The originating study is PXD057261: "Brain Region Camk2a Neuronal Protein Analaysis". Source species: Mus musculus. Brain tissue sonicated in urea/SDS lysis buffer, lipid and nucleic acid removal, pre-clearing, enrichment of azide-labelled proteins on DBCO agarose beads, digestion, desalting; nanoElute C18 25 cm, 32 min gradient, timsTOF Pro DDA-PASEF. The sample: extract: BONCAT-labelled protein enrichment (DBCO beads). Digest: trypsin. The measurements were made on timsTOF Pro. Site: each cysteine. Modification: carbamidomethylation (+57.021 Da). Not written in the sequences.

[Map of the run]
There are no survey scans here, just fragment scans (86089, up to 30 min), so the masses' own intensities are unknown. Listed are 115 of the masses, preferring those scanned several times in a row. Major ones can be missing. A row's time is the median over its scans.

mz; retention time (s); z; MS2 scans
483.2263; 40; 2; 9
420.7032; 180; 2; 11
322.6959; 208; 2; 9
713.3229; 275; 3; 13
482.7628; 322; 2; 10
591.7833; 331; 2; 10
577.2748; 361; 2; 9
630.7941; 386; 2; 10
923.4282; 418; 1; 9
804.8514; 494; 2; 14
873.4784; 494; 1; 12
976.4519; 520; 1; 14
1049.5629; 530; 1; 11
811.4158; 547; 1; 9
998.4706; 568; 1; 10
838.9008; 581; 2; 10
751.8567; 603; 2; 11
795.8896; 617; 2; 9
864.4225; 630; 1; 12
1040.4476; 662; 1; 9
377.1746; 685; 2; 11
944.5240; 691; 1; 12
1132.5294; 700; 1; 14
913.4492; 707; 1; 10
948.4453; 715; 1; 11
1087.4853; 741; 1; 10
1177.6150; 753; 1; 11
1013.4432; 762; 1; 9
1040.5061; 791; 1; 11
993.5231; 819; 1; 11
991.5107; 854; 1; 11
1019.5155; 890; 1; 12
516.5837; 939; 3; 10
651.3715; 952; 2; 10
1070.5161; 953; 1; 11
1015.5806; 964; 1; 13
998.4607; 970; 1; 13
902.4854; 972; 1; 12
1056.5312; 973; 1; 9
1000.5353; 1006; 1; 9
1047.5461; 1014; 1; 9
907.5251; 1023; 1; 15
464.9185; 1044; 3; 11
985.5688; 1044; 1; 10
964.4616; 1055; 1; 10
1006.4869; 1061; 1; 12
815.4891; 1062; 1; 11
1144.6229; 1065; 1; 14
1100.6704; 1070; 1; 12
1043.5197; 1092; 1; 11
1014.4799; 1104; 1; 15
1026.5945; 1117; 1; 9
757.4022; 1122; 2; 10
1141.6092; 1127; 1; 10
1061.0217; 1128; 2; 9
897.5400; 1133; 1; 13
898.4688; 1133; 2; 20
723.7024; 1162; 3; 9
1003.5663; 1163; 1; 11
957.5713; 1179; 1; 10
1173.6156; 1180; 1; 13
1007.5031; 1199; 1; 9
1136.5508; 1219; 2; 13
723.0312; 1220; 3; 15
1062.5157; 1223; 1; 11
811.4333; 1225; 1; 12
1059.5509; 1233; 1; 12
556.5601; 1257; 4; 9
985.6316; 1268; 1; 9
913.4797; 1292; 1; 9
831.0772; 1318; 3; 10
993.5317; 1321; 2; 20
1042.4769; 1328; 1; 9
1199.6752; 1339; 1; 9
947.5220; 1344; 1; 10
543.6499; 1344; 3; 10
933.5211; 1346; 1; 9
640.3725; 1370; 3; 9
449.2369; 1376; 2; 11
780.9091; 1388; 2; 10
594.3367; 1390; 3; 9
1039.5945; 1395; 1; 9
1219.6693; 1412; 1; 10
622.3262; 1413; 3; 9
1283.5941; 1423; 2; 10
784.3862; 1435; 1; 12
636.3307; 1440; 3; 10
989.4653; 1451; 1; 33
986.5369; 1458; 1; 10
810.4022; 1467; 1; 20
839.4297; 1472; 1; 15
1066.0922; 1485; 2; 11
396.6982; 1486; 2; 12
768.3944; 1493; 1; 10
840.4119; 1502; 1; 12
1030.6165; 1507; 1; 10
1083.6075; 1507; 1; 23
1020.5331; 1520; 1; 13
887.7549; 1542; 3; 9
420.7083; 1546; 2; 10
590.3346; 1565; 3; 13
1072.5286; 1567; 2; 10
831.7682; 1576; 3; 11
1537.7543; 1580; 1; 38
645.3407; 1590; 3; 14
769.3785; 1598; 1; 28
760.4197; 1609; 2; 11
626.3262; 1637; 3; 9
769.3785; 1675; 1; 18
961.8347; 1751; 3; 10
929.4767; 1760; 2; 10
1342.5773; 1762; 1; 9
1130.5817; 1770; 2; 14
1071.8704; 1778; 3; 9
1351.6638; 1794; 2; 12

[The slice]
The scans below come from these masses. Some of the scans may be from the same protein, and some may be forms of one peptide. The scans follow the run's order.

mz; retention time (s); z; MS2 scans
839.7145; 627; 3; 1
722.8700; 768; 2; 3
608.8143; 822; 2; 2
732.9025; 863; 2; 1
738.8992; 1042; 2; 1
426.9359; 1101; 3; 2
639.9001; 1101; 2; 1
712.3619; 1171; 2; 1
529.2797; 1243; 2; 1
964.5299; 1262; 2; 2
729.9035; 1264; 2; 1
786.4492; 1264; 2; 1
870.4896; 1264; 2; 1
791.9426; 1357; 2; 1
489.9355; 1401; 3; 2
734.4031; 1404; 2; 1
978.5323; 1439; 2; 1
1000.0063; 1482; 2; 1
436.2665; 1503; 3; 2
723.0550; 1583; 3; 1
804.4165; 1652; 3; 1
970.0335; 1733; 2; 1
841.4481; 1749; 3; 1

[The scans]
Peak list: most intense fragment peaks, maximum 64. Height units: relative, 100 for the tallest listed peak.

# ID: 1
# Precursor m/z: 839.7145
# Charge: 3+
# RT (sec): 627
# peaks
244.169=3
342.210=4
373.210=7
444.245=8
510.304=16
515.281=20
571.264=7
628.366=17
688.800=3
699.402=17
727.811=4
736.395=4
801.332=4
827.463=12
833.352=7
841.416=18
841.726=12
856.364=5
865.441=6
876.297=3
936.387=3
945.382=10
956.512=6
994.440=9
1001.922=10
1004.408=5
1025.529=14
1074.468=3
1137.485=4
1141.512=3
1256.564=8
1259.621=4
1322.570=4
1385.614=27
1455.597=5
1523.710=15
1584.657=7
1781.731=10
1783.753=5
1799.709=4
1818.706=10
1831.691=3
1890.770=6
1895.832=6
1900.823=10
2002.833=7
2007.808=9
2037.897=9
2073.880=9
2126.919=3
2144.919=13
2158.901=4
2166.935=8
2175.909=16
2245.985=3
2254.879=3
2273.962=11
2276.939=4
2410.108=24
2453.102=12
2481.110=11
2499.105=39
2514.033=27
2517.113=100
Fragment matches: 244.169 y2, 342.210 b4, 373.210 y3, 444.245 y4, 510.304 b6, 515.281 y5, 628.366 y6, 699.402 y7, 736.395 b8, 827.463 y8, 865.441 b9, 936.387 b17-18^2, 945.382 b17^2, 956.512 y9, 1001.922 b18^2, 1004.408 y17^2, 1137.485 b21^2, 1781.731 y15, 1818.706 b16, 2002.833 b18, 2007.808 y17, 2073.880 b19, 2126.919 b20-18, 2144.919 b20, 2158.901 y19-17, 2175.909 y19, 2273.962 b21, 2517.113 prec
Top candidate: KAAAPAPEEEM[Dioxidation]DECEQALAAEPK
Assignment confidence: 0.85
Alternatives: none

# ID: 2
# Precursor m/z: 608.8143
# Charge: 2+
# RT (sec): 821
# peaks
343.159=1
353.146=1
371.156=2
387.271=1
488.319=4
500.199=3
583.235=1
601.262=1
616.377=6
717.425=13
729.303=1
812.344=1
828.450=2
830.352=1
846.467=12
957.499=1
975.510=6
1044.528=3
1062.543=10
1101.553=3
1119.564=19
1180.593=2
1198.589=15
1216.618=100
Fragment matches: 343.159 a4, 353.146 b4-18, 371.156 b4, 387.271 y3, 488.319 y4, 500.199 b5, 583.235 b6-18, 616.377 y5, 717.425 y6, 729.303 b7, 812.344 b8-18, 828.450 y7-18, 830.352 b8, 846.467 y7, 957.499 y8-18, 975.510 y8, 1044.528 y9-18, 1062.543 y9, 1101.553 y10-18, 1119.564 y10, 1216.618 prec
Top candidate: PGSEETQTLVR
Assignment confidence: 0.99
Alternatives: none

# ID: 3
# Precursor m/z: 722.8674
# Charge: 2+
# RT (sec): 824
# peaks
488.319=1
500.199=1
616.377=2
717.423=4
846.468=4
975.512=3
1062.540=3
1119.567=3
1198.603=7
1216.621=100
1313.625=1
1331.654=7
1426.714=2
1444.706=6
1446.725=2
Against scan 2, this peptide measures about 228.11 Da heavier. Shared peaks include scan 2's y4, y5, y6, y7, y8, y9 and y10.
Fragment matches: 488.319 y4, 500.199 internal PGSEE, 616.377 y5, 717.423 y6, 846.468 y7, 975.512 y8, 1062.540 y9, 1119.567 y10, 1198.603 y11-18, 1216.621 y11, 1313.625 y12-18, 1331.654 y12
Top candidate: LDPGSEETQTLVR
Assignment confidence: 0.99
Alternatives: none

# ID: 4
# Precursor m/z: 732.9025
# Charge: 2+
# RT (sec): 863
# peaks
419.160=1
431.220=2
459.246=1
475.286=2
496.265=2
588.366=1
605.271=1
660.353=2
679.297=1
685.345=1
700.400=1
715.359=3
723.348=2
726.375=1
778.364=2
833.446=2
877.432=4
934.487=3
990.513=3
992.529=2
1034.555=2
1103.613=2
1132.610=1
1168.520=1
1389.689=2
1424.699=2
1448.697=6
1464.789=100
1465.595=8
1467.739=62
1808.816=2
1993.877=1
Fragment matches: 475.286 y4, 588.366 y5, 679.297 b5, 778.364 b6, 877.432 b7, 990.513 b8, 1464.789 prec
Top candidate: RAYQCVVLLQSK
Assignment confidence: 0.90
Alternatives: none

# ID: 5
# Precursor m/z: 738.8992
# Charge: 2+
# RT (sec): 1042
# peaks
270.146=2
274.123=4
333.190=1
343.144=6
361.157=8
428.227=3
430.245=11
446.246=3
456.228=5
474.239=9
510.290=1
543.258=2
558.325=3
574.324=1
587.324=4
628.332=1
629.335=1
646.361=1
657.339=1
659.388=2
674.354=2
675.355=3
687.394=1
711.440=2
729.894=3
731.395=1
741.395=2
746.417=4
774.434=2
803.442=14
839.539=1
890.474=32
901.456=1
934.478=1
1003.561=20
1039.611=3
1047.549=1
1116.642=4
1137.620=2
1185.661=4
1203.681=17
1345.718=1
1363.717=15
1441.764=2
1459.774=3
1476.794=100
Fragment matches: 274.123 b2, 333.190 y2, 343.144 b3-18, 361.157 b3, 430.245 y3, 446.246 a4, 456.228 b4-18, 474.239 b4, 587.324 b5, 646.361 a6, 657.339 b12-17^2, 659.388 y5, 674.354 b6, 729.894 prec-18^2, 746.417 y6, 803.442 y7, 890.474 y8, 901.456 b9-18, 1003.561 y9, 1047.549 b10, 1116.642 y10, 1185.661 y11-18, 1203.681 y11, 1363.717 y12, 1476.794 prec
Top candidate: LCSLLSGSTKPWK
Assignment confidence: 0.99
Alternatives: none

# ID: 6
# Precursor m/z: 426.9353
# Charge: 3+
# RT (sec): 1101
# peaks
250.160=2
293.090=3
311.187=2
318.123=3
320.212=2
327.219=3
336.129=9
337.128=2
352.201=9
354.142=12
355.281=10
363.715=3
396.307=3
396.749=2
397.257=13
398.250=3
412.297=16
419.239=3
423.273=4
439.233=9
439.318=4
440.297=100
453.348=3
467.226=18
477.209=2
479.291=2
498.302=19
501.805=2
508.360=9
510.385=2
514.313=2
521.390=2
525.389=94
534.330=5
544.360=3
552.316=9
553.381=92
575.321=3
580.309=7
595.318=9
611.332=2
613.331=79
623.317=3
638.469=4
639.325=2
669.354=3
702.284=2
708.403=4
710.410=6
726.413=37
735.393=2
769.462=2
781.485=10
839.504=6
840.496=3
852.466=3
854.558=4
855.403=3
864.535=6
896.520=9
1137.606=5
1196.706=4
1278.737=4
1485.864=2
Fragment matches: 336.129 internal DTH-18, 354.142 internal DTH, 355.281 a3, 363.715 y6^2, 397.257 y3, 423.273 b4-17, 440.297 b4, 467.226 internal LDTH, 498.302 y4, 525.389 a5, 553.381 b5, 595.318 y5-18, 613.331 y5, 708.403 y6-18, 726.413 y6, 781.485 b7, 839.504 y7, 864.535 b8-18, 896.520 y8
Top candidate: RILGLLDTHLK
Assignment confidence: 0.99
Alternatives: none

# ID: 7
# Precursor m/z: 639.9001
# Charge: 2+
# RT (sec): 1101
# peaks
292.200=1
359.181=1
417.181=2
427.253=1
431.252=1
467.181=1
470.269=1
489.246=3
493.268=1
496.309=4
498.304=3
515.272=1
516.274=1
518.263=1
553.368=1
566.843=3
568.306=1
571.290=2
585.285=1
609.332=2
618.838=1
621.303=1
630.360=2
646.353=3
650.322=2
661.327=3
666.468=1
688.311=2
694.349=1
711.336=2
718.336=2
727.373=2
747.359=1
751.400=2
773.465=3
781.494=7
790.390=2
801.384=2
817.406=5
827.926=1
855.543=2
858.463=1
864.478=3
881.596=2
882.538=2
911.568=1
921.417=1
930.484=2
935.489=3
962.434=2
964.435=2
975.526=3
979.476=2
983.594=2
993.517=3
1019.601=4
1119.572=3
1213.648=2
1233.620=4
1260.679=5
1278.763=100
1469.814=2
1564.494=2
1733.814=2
Fragment matches: 498.304 y4, 566.843 b10^2, 666.468 b6, 781.494 b7, 882.538 b8, 1019.601 b9
Top candidate: RILGLLDTHLK
Assignment confidence: 0.90
Alternatives: none

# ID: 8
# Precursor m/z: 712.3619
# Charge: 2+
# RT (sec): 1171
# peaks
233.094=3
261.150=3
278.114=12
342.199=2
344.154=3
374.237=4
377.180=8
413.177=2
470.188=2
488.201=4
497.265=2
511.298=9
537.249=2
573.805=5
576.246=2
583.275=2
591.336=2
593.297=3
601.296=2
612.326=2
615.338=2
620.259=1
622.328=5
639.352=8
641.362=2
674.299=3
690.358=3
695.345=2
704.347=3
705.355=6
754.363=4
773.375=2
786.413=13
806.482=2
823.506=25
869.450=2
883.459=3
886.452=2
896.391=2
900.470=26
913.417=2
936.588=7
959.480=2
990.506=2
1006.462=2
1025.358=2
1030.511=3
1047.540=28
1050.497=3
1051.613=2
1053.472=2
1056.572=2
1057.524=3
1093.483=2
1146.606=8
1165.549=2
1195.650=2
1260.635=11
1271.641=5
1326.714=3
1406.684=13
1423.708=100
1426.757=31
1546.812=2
Fragment matches: 278.114 b2, 374.237 y4, 377.180 b3, 511.298 y5, 573.805 y10^2, 622.328 y6-17, 639.352 y6, 786.413 y7, 883.459 y8-17, 896.391 b7-17, 900.470 y8, 913.417 b7, 1030.511 y9-17, 1047.540 y9, 1050.497 b8, 1146.606 y10, 1260.635 y11, 1423.708 prec
Top candidate: YNVFNFQHIGGK
Assignment confidence: 0.99
Alternatives: none

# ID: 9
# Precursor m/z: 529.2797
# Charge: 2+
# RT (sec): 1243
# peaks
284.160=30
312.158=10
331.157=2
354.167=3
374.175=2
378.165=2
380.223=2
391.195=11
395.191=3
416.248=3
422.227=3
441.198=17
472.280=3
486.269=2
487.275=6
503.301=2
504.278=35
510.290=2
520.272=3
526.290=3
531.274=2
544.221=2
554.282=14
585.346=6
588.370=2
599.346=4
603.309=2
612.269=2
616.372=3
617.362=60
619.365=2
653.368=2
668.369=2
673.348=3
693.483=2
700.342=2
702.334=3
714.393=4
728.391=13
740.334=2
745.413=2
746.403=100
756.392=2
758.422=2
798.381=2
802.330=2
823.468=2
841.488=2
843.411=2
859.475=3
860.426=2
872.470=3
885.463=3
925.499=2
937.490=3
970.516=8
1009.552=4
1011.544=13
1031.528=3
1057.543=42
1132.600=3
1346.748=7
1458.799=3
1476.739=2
Fragment matches: 284.160 a3, 312.158 b3, 391.195 y3, 441.198 b4, 486.269 y4-18, 504.278 y4, 520.272 prec-18^2, 526.290 a5, 554.282 b5, 599.346 y5-18, 617.362 y5, 728.391 y6-18, 746.403 y6
Top candidate: [Gln->pyro-Glu]-QLSEIISER
Assignment confidence: 0.95
Alternatives: none

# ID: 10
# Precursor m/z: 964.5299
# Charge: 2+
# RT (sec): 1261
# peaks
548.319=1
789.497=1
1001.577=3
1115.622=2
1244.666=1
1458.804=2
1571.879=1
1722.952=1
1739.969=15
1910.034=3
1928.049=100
Fragment matches: 548.319 y4, 789.497 y6, 1001.577 y8, 1115.622 y9, 1244.666 y10, 1458.804 y12, 1571.879 y13, 1722.952 y15-17, 1739.969 y15, 1928.049 prec
Top candidate: STPAITLENPDIKYPLR
Assignment confidence: 0.99
Alternatives: none

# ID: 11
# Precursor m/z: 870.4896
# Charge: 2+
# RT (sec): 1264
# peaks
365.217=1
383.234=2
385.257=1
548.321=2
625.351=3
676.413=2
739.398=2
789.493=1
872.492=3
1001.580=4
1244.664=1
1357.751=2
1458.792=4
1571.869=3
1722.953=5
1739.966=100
Compared with scan 10, the neutral mass is about 188.08 Da lighter. The peaks in common include scan 10's y4, y6, y8, y10, y12 and y13.
Fragment matches: 365.217 b4-18, 383.234 b4, 385.257 y3, 548.321 y4, 625.351 b6, 676.413 y5, 739.398 b7, 789.493 y6, 1001.580 y8, 1244.664 y10, 1357.751 y11, 1458.792 y12, 1571.869 y13, 1739.966 prec
Top candidate: PAITLENPDIKYPLR
Assignment confidence: 0.99
Alternatives: none

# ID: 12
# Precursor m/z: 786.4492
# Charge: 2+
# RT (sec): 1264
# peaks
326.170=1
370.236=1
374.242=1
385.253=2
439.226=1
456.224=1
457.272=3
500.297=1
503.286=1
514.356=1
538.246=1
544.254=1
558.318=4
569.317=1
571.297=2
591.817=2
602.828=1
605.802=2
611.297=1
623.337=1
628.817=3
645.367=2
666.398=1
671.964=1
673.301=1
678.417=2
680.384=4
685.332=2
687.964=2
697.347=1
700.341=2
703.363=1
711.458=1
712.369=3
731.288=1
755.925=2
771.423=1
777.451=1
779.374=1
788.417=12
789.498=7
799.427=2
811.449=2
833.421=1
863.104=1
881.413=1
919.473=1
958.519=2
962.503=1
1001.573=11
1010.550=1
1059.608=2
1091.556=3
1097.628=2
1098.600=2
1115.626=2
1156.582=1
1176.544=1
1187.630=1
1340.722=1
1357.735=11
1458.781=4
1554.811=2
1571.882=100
Compared with scan 11, this peptide measures about 168.08 Da lighter. The peaks in common include scan 11's y3, y6, y8, y11 and y12. Shifted by that mass: that scan's b6 to 457.272 (b4 here).
Fragment matches: 326.170 internal PDI, 385.253 y3, 457.272 b4, 558.318 y9^2, 777.451 prec-18^2, 789.498 y6, 1001.573 y8, 1097.628 y9-18, 1098.600 y9-17, 1115.626 y9, 1187.630 b10, 1340.722 y11-17, 1357.735 y11, 1458.781 y12, 1571.882 prec
Top candidate: ITLENPDIKYPLR
Assignment confidence: 0.98
Alternatives: none

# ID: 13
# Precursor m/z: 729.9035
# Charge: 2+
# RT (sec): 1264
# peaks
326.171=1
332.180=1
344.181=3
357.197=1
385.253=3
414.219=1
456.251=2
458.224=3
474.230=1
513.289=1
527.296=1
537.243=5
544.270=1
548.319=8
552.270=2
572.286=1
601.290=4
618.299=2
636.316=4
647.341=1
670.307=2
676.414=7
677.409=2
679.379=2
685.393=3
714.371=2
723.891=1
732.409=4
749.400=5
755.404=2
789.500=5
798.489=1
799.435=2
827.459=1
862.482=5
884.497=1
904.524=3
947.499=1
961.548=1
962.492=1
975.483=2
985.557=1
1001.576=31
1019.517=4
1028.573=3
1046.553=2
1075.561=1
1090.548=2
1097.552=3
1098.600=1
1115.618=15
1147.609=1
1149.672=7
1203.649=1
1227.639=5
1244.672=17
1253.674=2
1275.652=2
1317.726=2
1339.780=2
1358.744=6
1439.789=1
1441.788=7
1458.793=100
Compared with scan 12, the neutral mass is about 113.09 Da lighter. Recurring here: scan 12's y3, y6, y8 and y9. Shifted by that mass: that scan's b4 to 344.181 (b3 here).
Fragment matches: 326.171 b3-18, 344.181 b3, 385.253 y3, 456.251 b8^2, 458.224 b4, 548.319 y4, 670.307 b6, 676.414 y5, 679.379 y11^2, 789.500 y6, 904.524 y7, 1001.576 y8, 1098.600 y9-17, 1115.618 y9, 1227.639 y10-17, 1244.672 y10, 1458.793 prec
Top candidate: TLENPDIKYPLR
Assignment confidence: 0.99
Alternatives: none

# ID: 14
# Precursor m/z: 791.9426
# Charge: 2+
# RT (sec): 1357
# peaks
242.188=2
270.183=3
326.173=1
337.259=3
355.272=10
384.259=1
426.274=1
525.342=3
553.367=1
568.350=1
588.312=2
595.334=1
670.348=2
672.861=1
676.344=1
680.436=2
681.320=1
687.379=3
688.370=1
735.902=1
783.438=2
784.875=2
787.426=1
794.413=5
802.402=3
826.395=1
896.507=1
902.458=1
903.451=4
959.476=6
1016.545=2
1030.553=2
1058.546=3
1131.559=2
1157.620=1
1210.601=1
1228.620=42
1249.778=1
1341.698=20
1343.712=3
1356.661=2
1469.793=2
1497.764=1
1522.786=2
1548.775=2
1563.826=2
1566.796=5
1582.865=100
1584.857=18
Fragment matches: 242.188 b2, 326.173 internal IPD, 337.259 b3-18, 355.272 b3, 588.312 y5, 670.348 y6-17, 680.436 b6, 687.379 y6, 783.438 prec-17^2, 802.402 y7, 896.507 b8, 903.451 y8, 1016.545 y9, 1131.559 y10, 1210.601 y11-18, 1228.620 y11, 1341.698 y12, 1469.793 y13
Top candidate: IKIPDLTDVNAIDR
Assignment confidence: 0.99
Alternatives: none

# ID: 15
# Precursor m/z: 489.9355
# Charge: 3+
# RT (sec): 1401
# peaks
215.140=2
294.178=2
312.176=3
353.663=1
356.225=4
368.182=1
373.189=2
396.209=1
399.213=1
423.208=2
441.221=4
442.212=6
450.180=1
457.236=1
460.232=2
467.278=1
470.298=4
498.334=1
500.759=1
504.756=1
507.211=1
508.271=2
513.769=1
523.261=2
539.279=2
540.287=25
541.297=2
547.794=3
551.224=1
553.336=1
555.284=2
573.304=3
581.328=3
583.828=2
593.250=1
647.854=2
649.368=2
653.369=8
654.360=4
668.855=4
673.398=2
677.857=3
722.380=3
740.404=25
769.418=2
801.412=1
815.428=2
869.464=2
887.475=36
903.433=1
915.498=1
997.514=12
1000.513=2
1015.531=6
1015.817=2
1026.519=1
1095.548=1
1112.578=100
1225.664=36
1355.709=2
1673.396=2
Fragment matches: 215.140 a2, 312.176 y2, 373.189 internal PQF, 423.208 y3-18, 441.221 y3, 508.271 y8^2, 523.261 y4-17, 540.287 y4, 547.794 y9-18^2, 553.336 a5, 573.304 internal PQFSI, 581.328 b5, 653.369 y5, 668.855 y11-18^2, 677.857 y11^2, 722.380 y6-18, 740.404 y6, 815.428 b7, 869.464 y7-18, 887.475 y7, 997.514 y8-18, 1015.531 y8, 1095.548 y9-17, 1112.578 y9, 1225.664 y10
Top candidate: IELPQFSIVEHR
Assignment confidence: 0.99
Alternatives: none

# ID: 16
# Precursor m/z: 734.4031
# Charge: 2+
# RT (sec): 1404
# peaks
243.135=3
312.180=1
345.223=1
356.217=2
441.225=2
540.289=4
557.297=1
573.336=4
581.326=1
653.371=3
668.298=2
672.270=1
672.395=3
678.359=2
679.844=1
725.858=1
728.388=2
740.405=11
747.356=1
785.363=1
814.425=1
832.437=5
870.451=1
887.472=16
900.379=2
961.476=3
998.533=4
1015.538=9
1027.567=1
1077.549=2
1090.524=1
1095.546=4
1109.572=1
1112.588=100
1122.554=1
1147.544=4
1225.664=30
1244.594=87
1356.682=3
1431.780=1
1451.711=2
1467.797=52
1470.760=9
Same neutral mass as scan 15, in a different charge state and at about the same time. Recurring here: scan 15's y3, y4, y5, y6, y7, y8, y9 and y10.
Fragment matches: 243.135 b2, 312.180 y2, 356.217 b3, 441.225 y3, 540.289 y4, 581.326 b5, 653.371 y5, 728.388 b6, 740.405 y6, 870.451 y7-17, 887.472 y7, 1015.538 y8, 1027.567 b9, 1095.546 y9-17, 1112.588 y9, 1225.664 y10, 1467.797 prec
Top candidate: IELPQFSIVEHR
Assignment confidence: 0.99
Alternatives: none

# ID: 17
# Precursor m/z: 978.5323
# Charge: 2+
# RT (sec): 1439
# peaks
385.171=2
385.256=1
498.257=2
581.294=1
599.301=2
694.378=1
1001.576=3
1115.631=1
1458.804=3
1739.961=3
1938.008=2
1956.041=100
Fragment matches: 385.171 b4, 385.256 y3, 498.257 b5, 581.294 b6-18, 599.301 b6, 694.378 b7-18, 1001.576 y8, 1115.631 y9, 1458.804 y12, 1739.961 y15, 1956.041 prec
Top candidate: [Formyl]-STPAITLENPDIKYPLR
Assignment confidence: 0.35
Alternatives: none

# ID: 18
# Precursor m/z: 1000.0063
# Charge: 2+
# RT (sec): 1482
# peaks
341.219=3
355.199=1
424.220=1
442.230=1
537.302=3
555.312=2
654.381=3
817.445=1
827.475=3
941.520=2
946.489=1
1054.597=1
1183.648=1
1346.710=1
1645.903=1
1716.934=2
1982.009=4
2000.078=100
Fragment matches: -
Top candidate: DELFGTVKDDLSLAGYQK
Assignment confidence: 0.60
Alternatives: none
Probably co-isolated: SPVASIVYELNPNFKPPK (2+, m/z 1000.55): 341.219 y3, 355.199 b4, 442.230 b5, 555.312 b6, 654.381 b7, 817.445 b8, 827.475 y7, 941.520 y8, 946.489 b9, 1183.648 y10, 1346.710 y11, 1645.903 y14, 1716.934 y15

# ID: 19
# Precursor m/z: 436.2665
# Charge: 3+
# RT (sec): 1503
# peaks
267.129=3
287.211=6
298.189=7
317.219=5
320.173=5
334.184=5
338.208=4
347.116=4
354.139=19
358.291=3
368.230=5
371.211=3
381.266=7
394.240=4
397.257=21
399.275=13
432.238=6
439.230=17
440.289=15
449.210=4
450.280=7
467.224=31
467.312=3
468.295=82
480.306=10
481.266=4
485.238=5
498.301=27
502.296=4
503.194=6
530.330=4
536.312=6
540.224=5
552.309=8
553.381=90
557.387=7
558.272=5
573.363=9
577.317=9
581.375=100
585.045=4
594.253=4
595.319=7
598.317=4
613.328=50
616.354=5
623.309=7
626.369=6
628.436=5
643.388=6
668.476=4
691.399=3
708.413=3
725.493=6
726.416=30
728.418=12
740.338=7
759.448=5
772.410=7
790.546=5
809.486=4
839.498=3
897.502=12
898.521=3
Against scan 6, the neutral mass is about 27.99 Da heavier. Shared peaks include that scan's y3, y4, y5, y6 and y7. Moved by the same mass: scan 6's b4 to 468.295, b5 to 581.375, b7 to 809.486.
Fragment matches: 298.189 b2, 354.139 internal DTH, 394.240 b3-17, 397.257 y3, 450.280 b4-18, 467.224 internal LDTH, 468.295 b4, 498.301 y4, 553.381 a5, 581.375 b5, 595.319 y5-18, 613.328 y5, 708.413 y6-18, 726.416 y6, 809.486 b7, 839.498 y7
Top candidate: [Formyl]-RILGLLDTHLK
Assignment confidence: 0.85
Alternatives: none

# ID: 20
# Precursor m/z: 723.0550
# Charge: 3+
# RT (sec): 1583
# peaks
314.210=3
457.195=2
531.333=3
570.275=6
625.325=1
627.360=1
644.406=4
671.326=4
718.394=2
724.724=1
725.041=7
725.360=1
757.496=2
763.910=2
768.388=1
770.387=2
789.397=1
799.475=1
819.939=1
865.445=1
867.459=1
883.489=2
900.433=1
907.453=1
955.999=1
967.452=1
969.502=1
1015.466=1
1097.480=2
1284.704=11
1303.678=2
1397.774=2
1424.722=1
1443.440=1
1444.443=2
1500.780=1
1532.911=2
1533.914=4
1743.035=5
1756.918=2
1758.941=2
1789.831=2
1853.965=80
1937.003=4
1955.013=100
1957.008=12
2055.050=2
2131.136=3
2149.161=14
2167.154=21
Fragment matches: 314.210 b3, 457.195 internal PTEE, 531.333 y4, 570.275 internal PTEEL, 644.406 y5, 757.496 y6, 763.910 y12^2, 770.387 b7, 883.489 b8, 969.502 y16-17^2, 1284.704 y10, 1397.774 y11, 1756.918 y14, 1853.965 y15, 1937.003 y16-18, 1955.013 y16
Top candidate: LVTPTEELPEWDIIEVKR
Assignment confidence: 0.99
Alternatives: none

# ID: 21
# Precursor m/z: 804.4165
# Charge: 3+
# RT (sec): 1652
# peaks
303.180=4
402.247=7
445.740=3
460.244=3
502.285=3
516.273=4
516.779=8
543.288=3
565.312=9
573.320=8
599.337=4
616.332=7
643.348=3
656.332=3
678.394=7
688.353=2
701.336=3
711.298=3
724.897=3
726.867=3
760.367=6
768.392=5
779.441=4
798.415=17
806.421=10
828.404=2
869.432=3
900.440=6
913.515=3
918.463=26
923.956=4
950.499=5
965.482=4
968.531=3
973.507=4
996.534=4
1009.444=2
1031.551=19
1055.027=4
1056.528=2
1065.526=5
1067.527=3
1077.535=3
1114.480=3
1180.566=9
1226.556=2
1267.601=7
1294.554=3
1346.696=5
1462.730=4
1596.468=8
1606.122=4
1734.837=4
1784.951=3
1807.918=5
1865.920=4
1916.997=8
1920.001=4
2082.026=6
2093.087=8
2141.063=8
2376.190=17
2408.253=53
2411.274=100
Fragment matches: 303.180 y3, 402.247 y4, 516.273 b9^2, 565.312 y5, 616.332 b11^2, 678.394 y6, 779.441 y7, 798.415 prec-18^3, 900.440 b8-18, 918.463 b8, 923.956 b17^2, 950.499 y9, 1031.551 b9, 1055.027 b19^2, 1065.526 y10, 1180.566 y11, 1267.601 y12, 1346.696 b12
Top candidate: GLRDFDTLLLSDDGNTLYVGAR
Assignment confidence: 0.99
Alternatives: none

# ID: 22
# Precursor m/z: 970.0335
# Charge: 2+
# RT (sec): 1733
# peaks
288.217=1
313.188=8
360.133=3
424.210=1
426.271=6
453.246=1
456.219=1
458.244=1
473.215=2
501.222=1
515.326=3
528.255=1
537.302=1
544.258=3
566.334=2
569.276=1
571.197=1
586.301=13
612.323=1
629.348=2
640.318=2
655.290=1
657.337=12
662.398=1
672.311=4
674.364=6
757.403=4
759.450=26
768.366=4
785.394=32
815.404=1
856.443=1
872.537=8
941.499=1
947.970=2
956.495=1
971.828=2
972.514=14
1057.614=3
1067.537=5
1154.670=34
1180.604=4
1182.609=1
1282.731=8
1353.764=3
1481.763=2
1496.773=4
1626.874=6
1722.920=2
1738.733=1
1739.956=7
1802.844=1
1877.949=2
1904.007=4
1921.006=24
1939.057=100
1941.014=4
Fragment matches: 313.188 b3, 360.133 internal CAQ, 426.271 b4, 458.244 internal LLCA, 473.215 internal LCAQ, 515.326 y4, 569.276 b5-17, 586.301 b5, 629.348 a6, 640.318 b6-17, 657.337 b6, 662.398 y5, 757.403 y13^2, 759.450 y6, 768.366 b7-17, 785.394 b7, 872.537 y7, 1057.614 y9, 1067.537 b10, 1154.670 y10, 1180.604 b11, 1282.731 y11, 1353.764 y12, 1496.773 y13-17, 1626.874 y14, 1722.920 y15-17, 1739.956 y15, 1939.057 prec
Top candidate: AQLLCAQPGQLPFNIIR
Assignment confidence: 0.99
Alternatives: none

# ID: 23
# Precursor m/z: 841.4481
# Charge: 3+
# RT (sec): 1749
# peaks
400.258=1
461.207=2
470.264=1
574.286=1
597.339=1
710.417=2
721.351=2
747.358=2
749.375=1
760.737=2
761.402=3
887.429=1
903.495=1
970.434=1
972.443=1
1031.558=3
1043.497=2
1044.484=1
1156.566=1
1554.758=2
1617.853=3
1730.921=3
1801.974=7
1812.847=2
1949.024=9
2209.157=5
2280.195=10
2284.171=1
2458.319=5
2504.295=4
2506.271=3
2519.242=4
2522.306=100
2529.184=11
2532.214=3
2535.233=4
Fragment matches: 400.258 y4, 461.207 b4, 574.286 b5, 721.351 b6, 760.737 y20^3, 1031.558 y18^2, 1617.853 y14, 1730.921 y15, 1801.974 y16, 1949.024 y17, 2209.157 y19, 2280.195 y20, 2522.306 prec
Top candidate: LEAM[Oxidation]LFAIDEINKDNYLLPGVK
Assignment confidence: 0.90
Alternatives: none

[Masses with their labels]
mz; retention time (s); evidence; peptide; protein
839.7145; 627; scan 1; KAAAPAPEEEM[Dioxidation]DECEQALAAEPK; Eef1g
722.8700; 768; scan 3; LDPGSEETQTLVR; Eef1g
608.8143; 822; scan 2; PGSEETQTLVR; Eef1g
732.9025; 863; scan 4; RAYQCVVLLQSK; Rars1
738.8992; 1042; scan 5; LCSLLSGSTKPWK; Sema4a
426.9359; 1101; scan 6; RILGLLDTHLK; Eef1g
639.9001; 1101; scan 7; RILGLLDTHLK; Eef1g
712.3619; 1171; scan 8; YNVFNFQHIGGK; Grm3
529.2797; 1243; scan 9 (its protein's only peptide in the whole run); [Gln->pyro-Glu]-QLSEIISER; Ccdc172 (rests on one peptide)
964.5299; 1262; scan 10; STPAITLENPDIKYPLR; Cyb5r3
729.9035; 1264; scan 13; TLENPDIKYPLR; Cyb5r3
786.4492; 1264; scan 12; ITLENPDIKYPLR; Cyb5r3
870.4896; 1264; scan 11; PAITLENPDIKYPLR; Cyb5r3
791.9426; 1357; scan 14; IKIPDLTDVNAIDR; Gabrb3
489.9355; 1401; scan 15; IELPQFSIVEHR; Gabrb3
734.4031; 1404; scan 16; IELPQFSIVEHR; Gabrb3
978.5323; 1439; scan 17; [Formyl]-STPAITLENPDIKYPLR (only a guess); Cyb5r3, if the peptide is right
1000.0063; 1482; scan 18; DELFGTVKDDLSLAGYQK (uncertain); Twf2, if the peptide is right
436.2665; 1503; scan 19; [Formyl]-RILGLLDTHLK; Eef1g
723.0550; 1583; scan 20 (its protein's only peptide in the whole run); LVTPTEELPEWDIIEVKR; Wdr41 (rests on one peptide)
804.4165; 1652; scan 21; GLRDFDTLLLSDDGNTLYVGAR; Sema4a
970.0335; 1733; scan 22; AQLLCAQPGQLPFNIIR; Sema4a
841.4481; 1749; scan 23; LEAM[Oxidation]LFAIDEINKDNYLLPGVK; Grm3

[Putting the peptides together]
- Scans 1, 2, 3, 6, 7 and 19: 4 peptides of Elongation factor 1-gamma (Eef1g, Q9D8N0). These scans cover residues 137-147, 253-275 and 402-414 of its 437 residues.
- Scans 5, 21 and 22: 3 peptides of Semaphorin-4A (Sema4a, Q62178). These scans cover residues 60-81, 289-305 and 522-534 of its 760 residues.
- Scans 8 and 23: 2 peptides of Metabotropic glutamate receptor 3 (Grm3, Q9QYS2). These scans cover residues 69-90 and 466-477 of its 879 residues.
- Scans 10, 11, 12 and 13: 4 peptides of NADH-cytochrome b5 reductase 3 (Cyb5r3, Q9DCN2). These scans cover residues 30-46 of its 301 residues. Scan 17 may belong here too.
- Scans 14, 15 and 16: 2 peptides of Gamma-aminobutyric acid receptor subunit beta-3 (Gabrb3, P63080). These scans cover residues 206-217 and 437-450 of its 473 residues.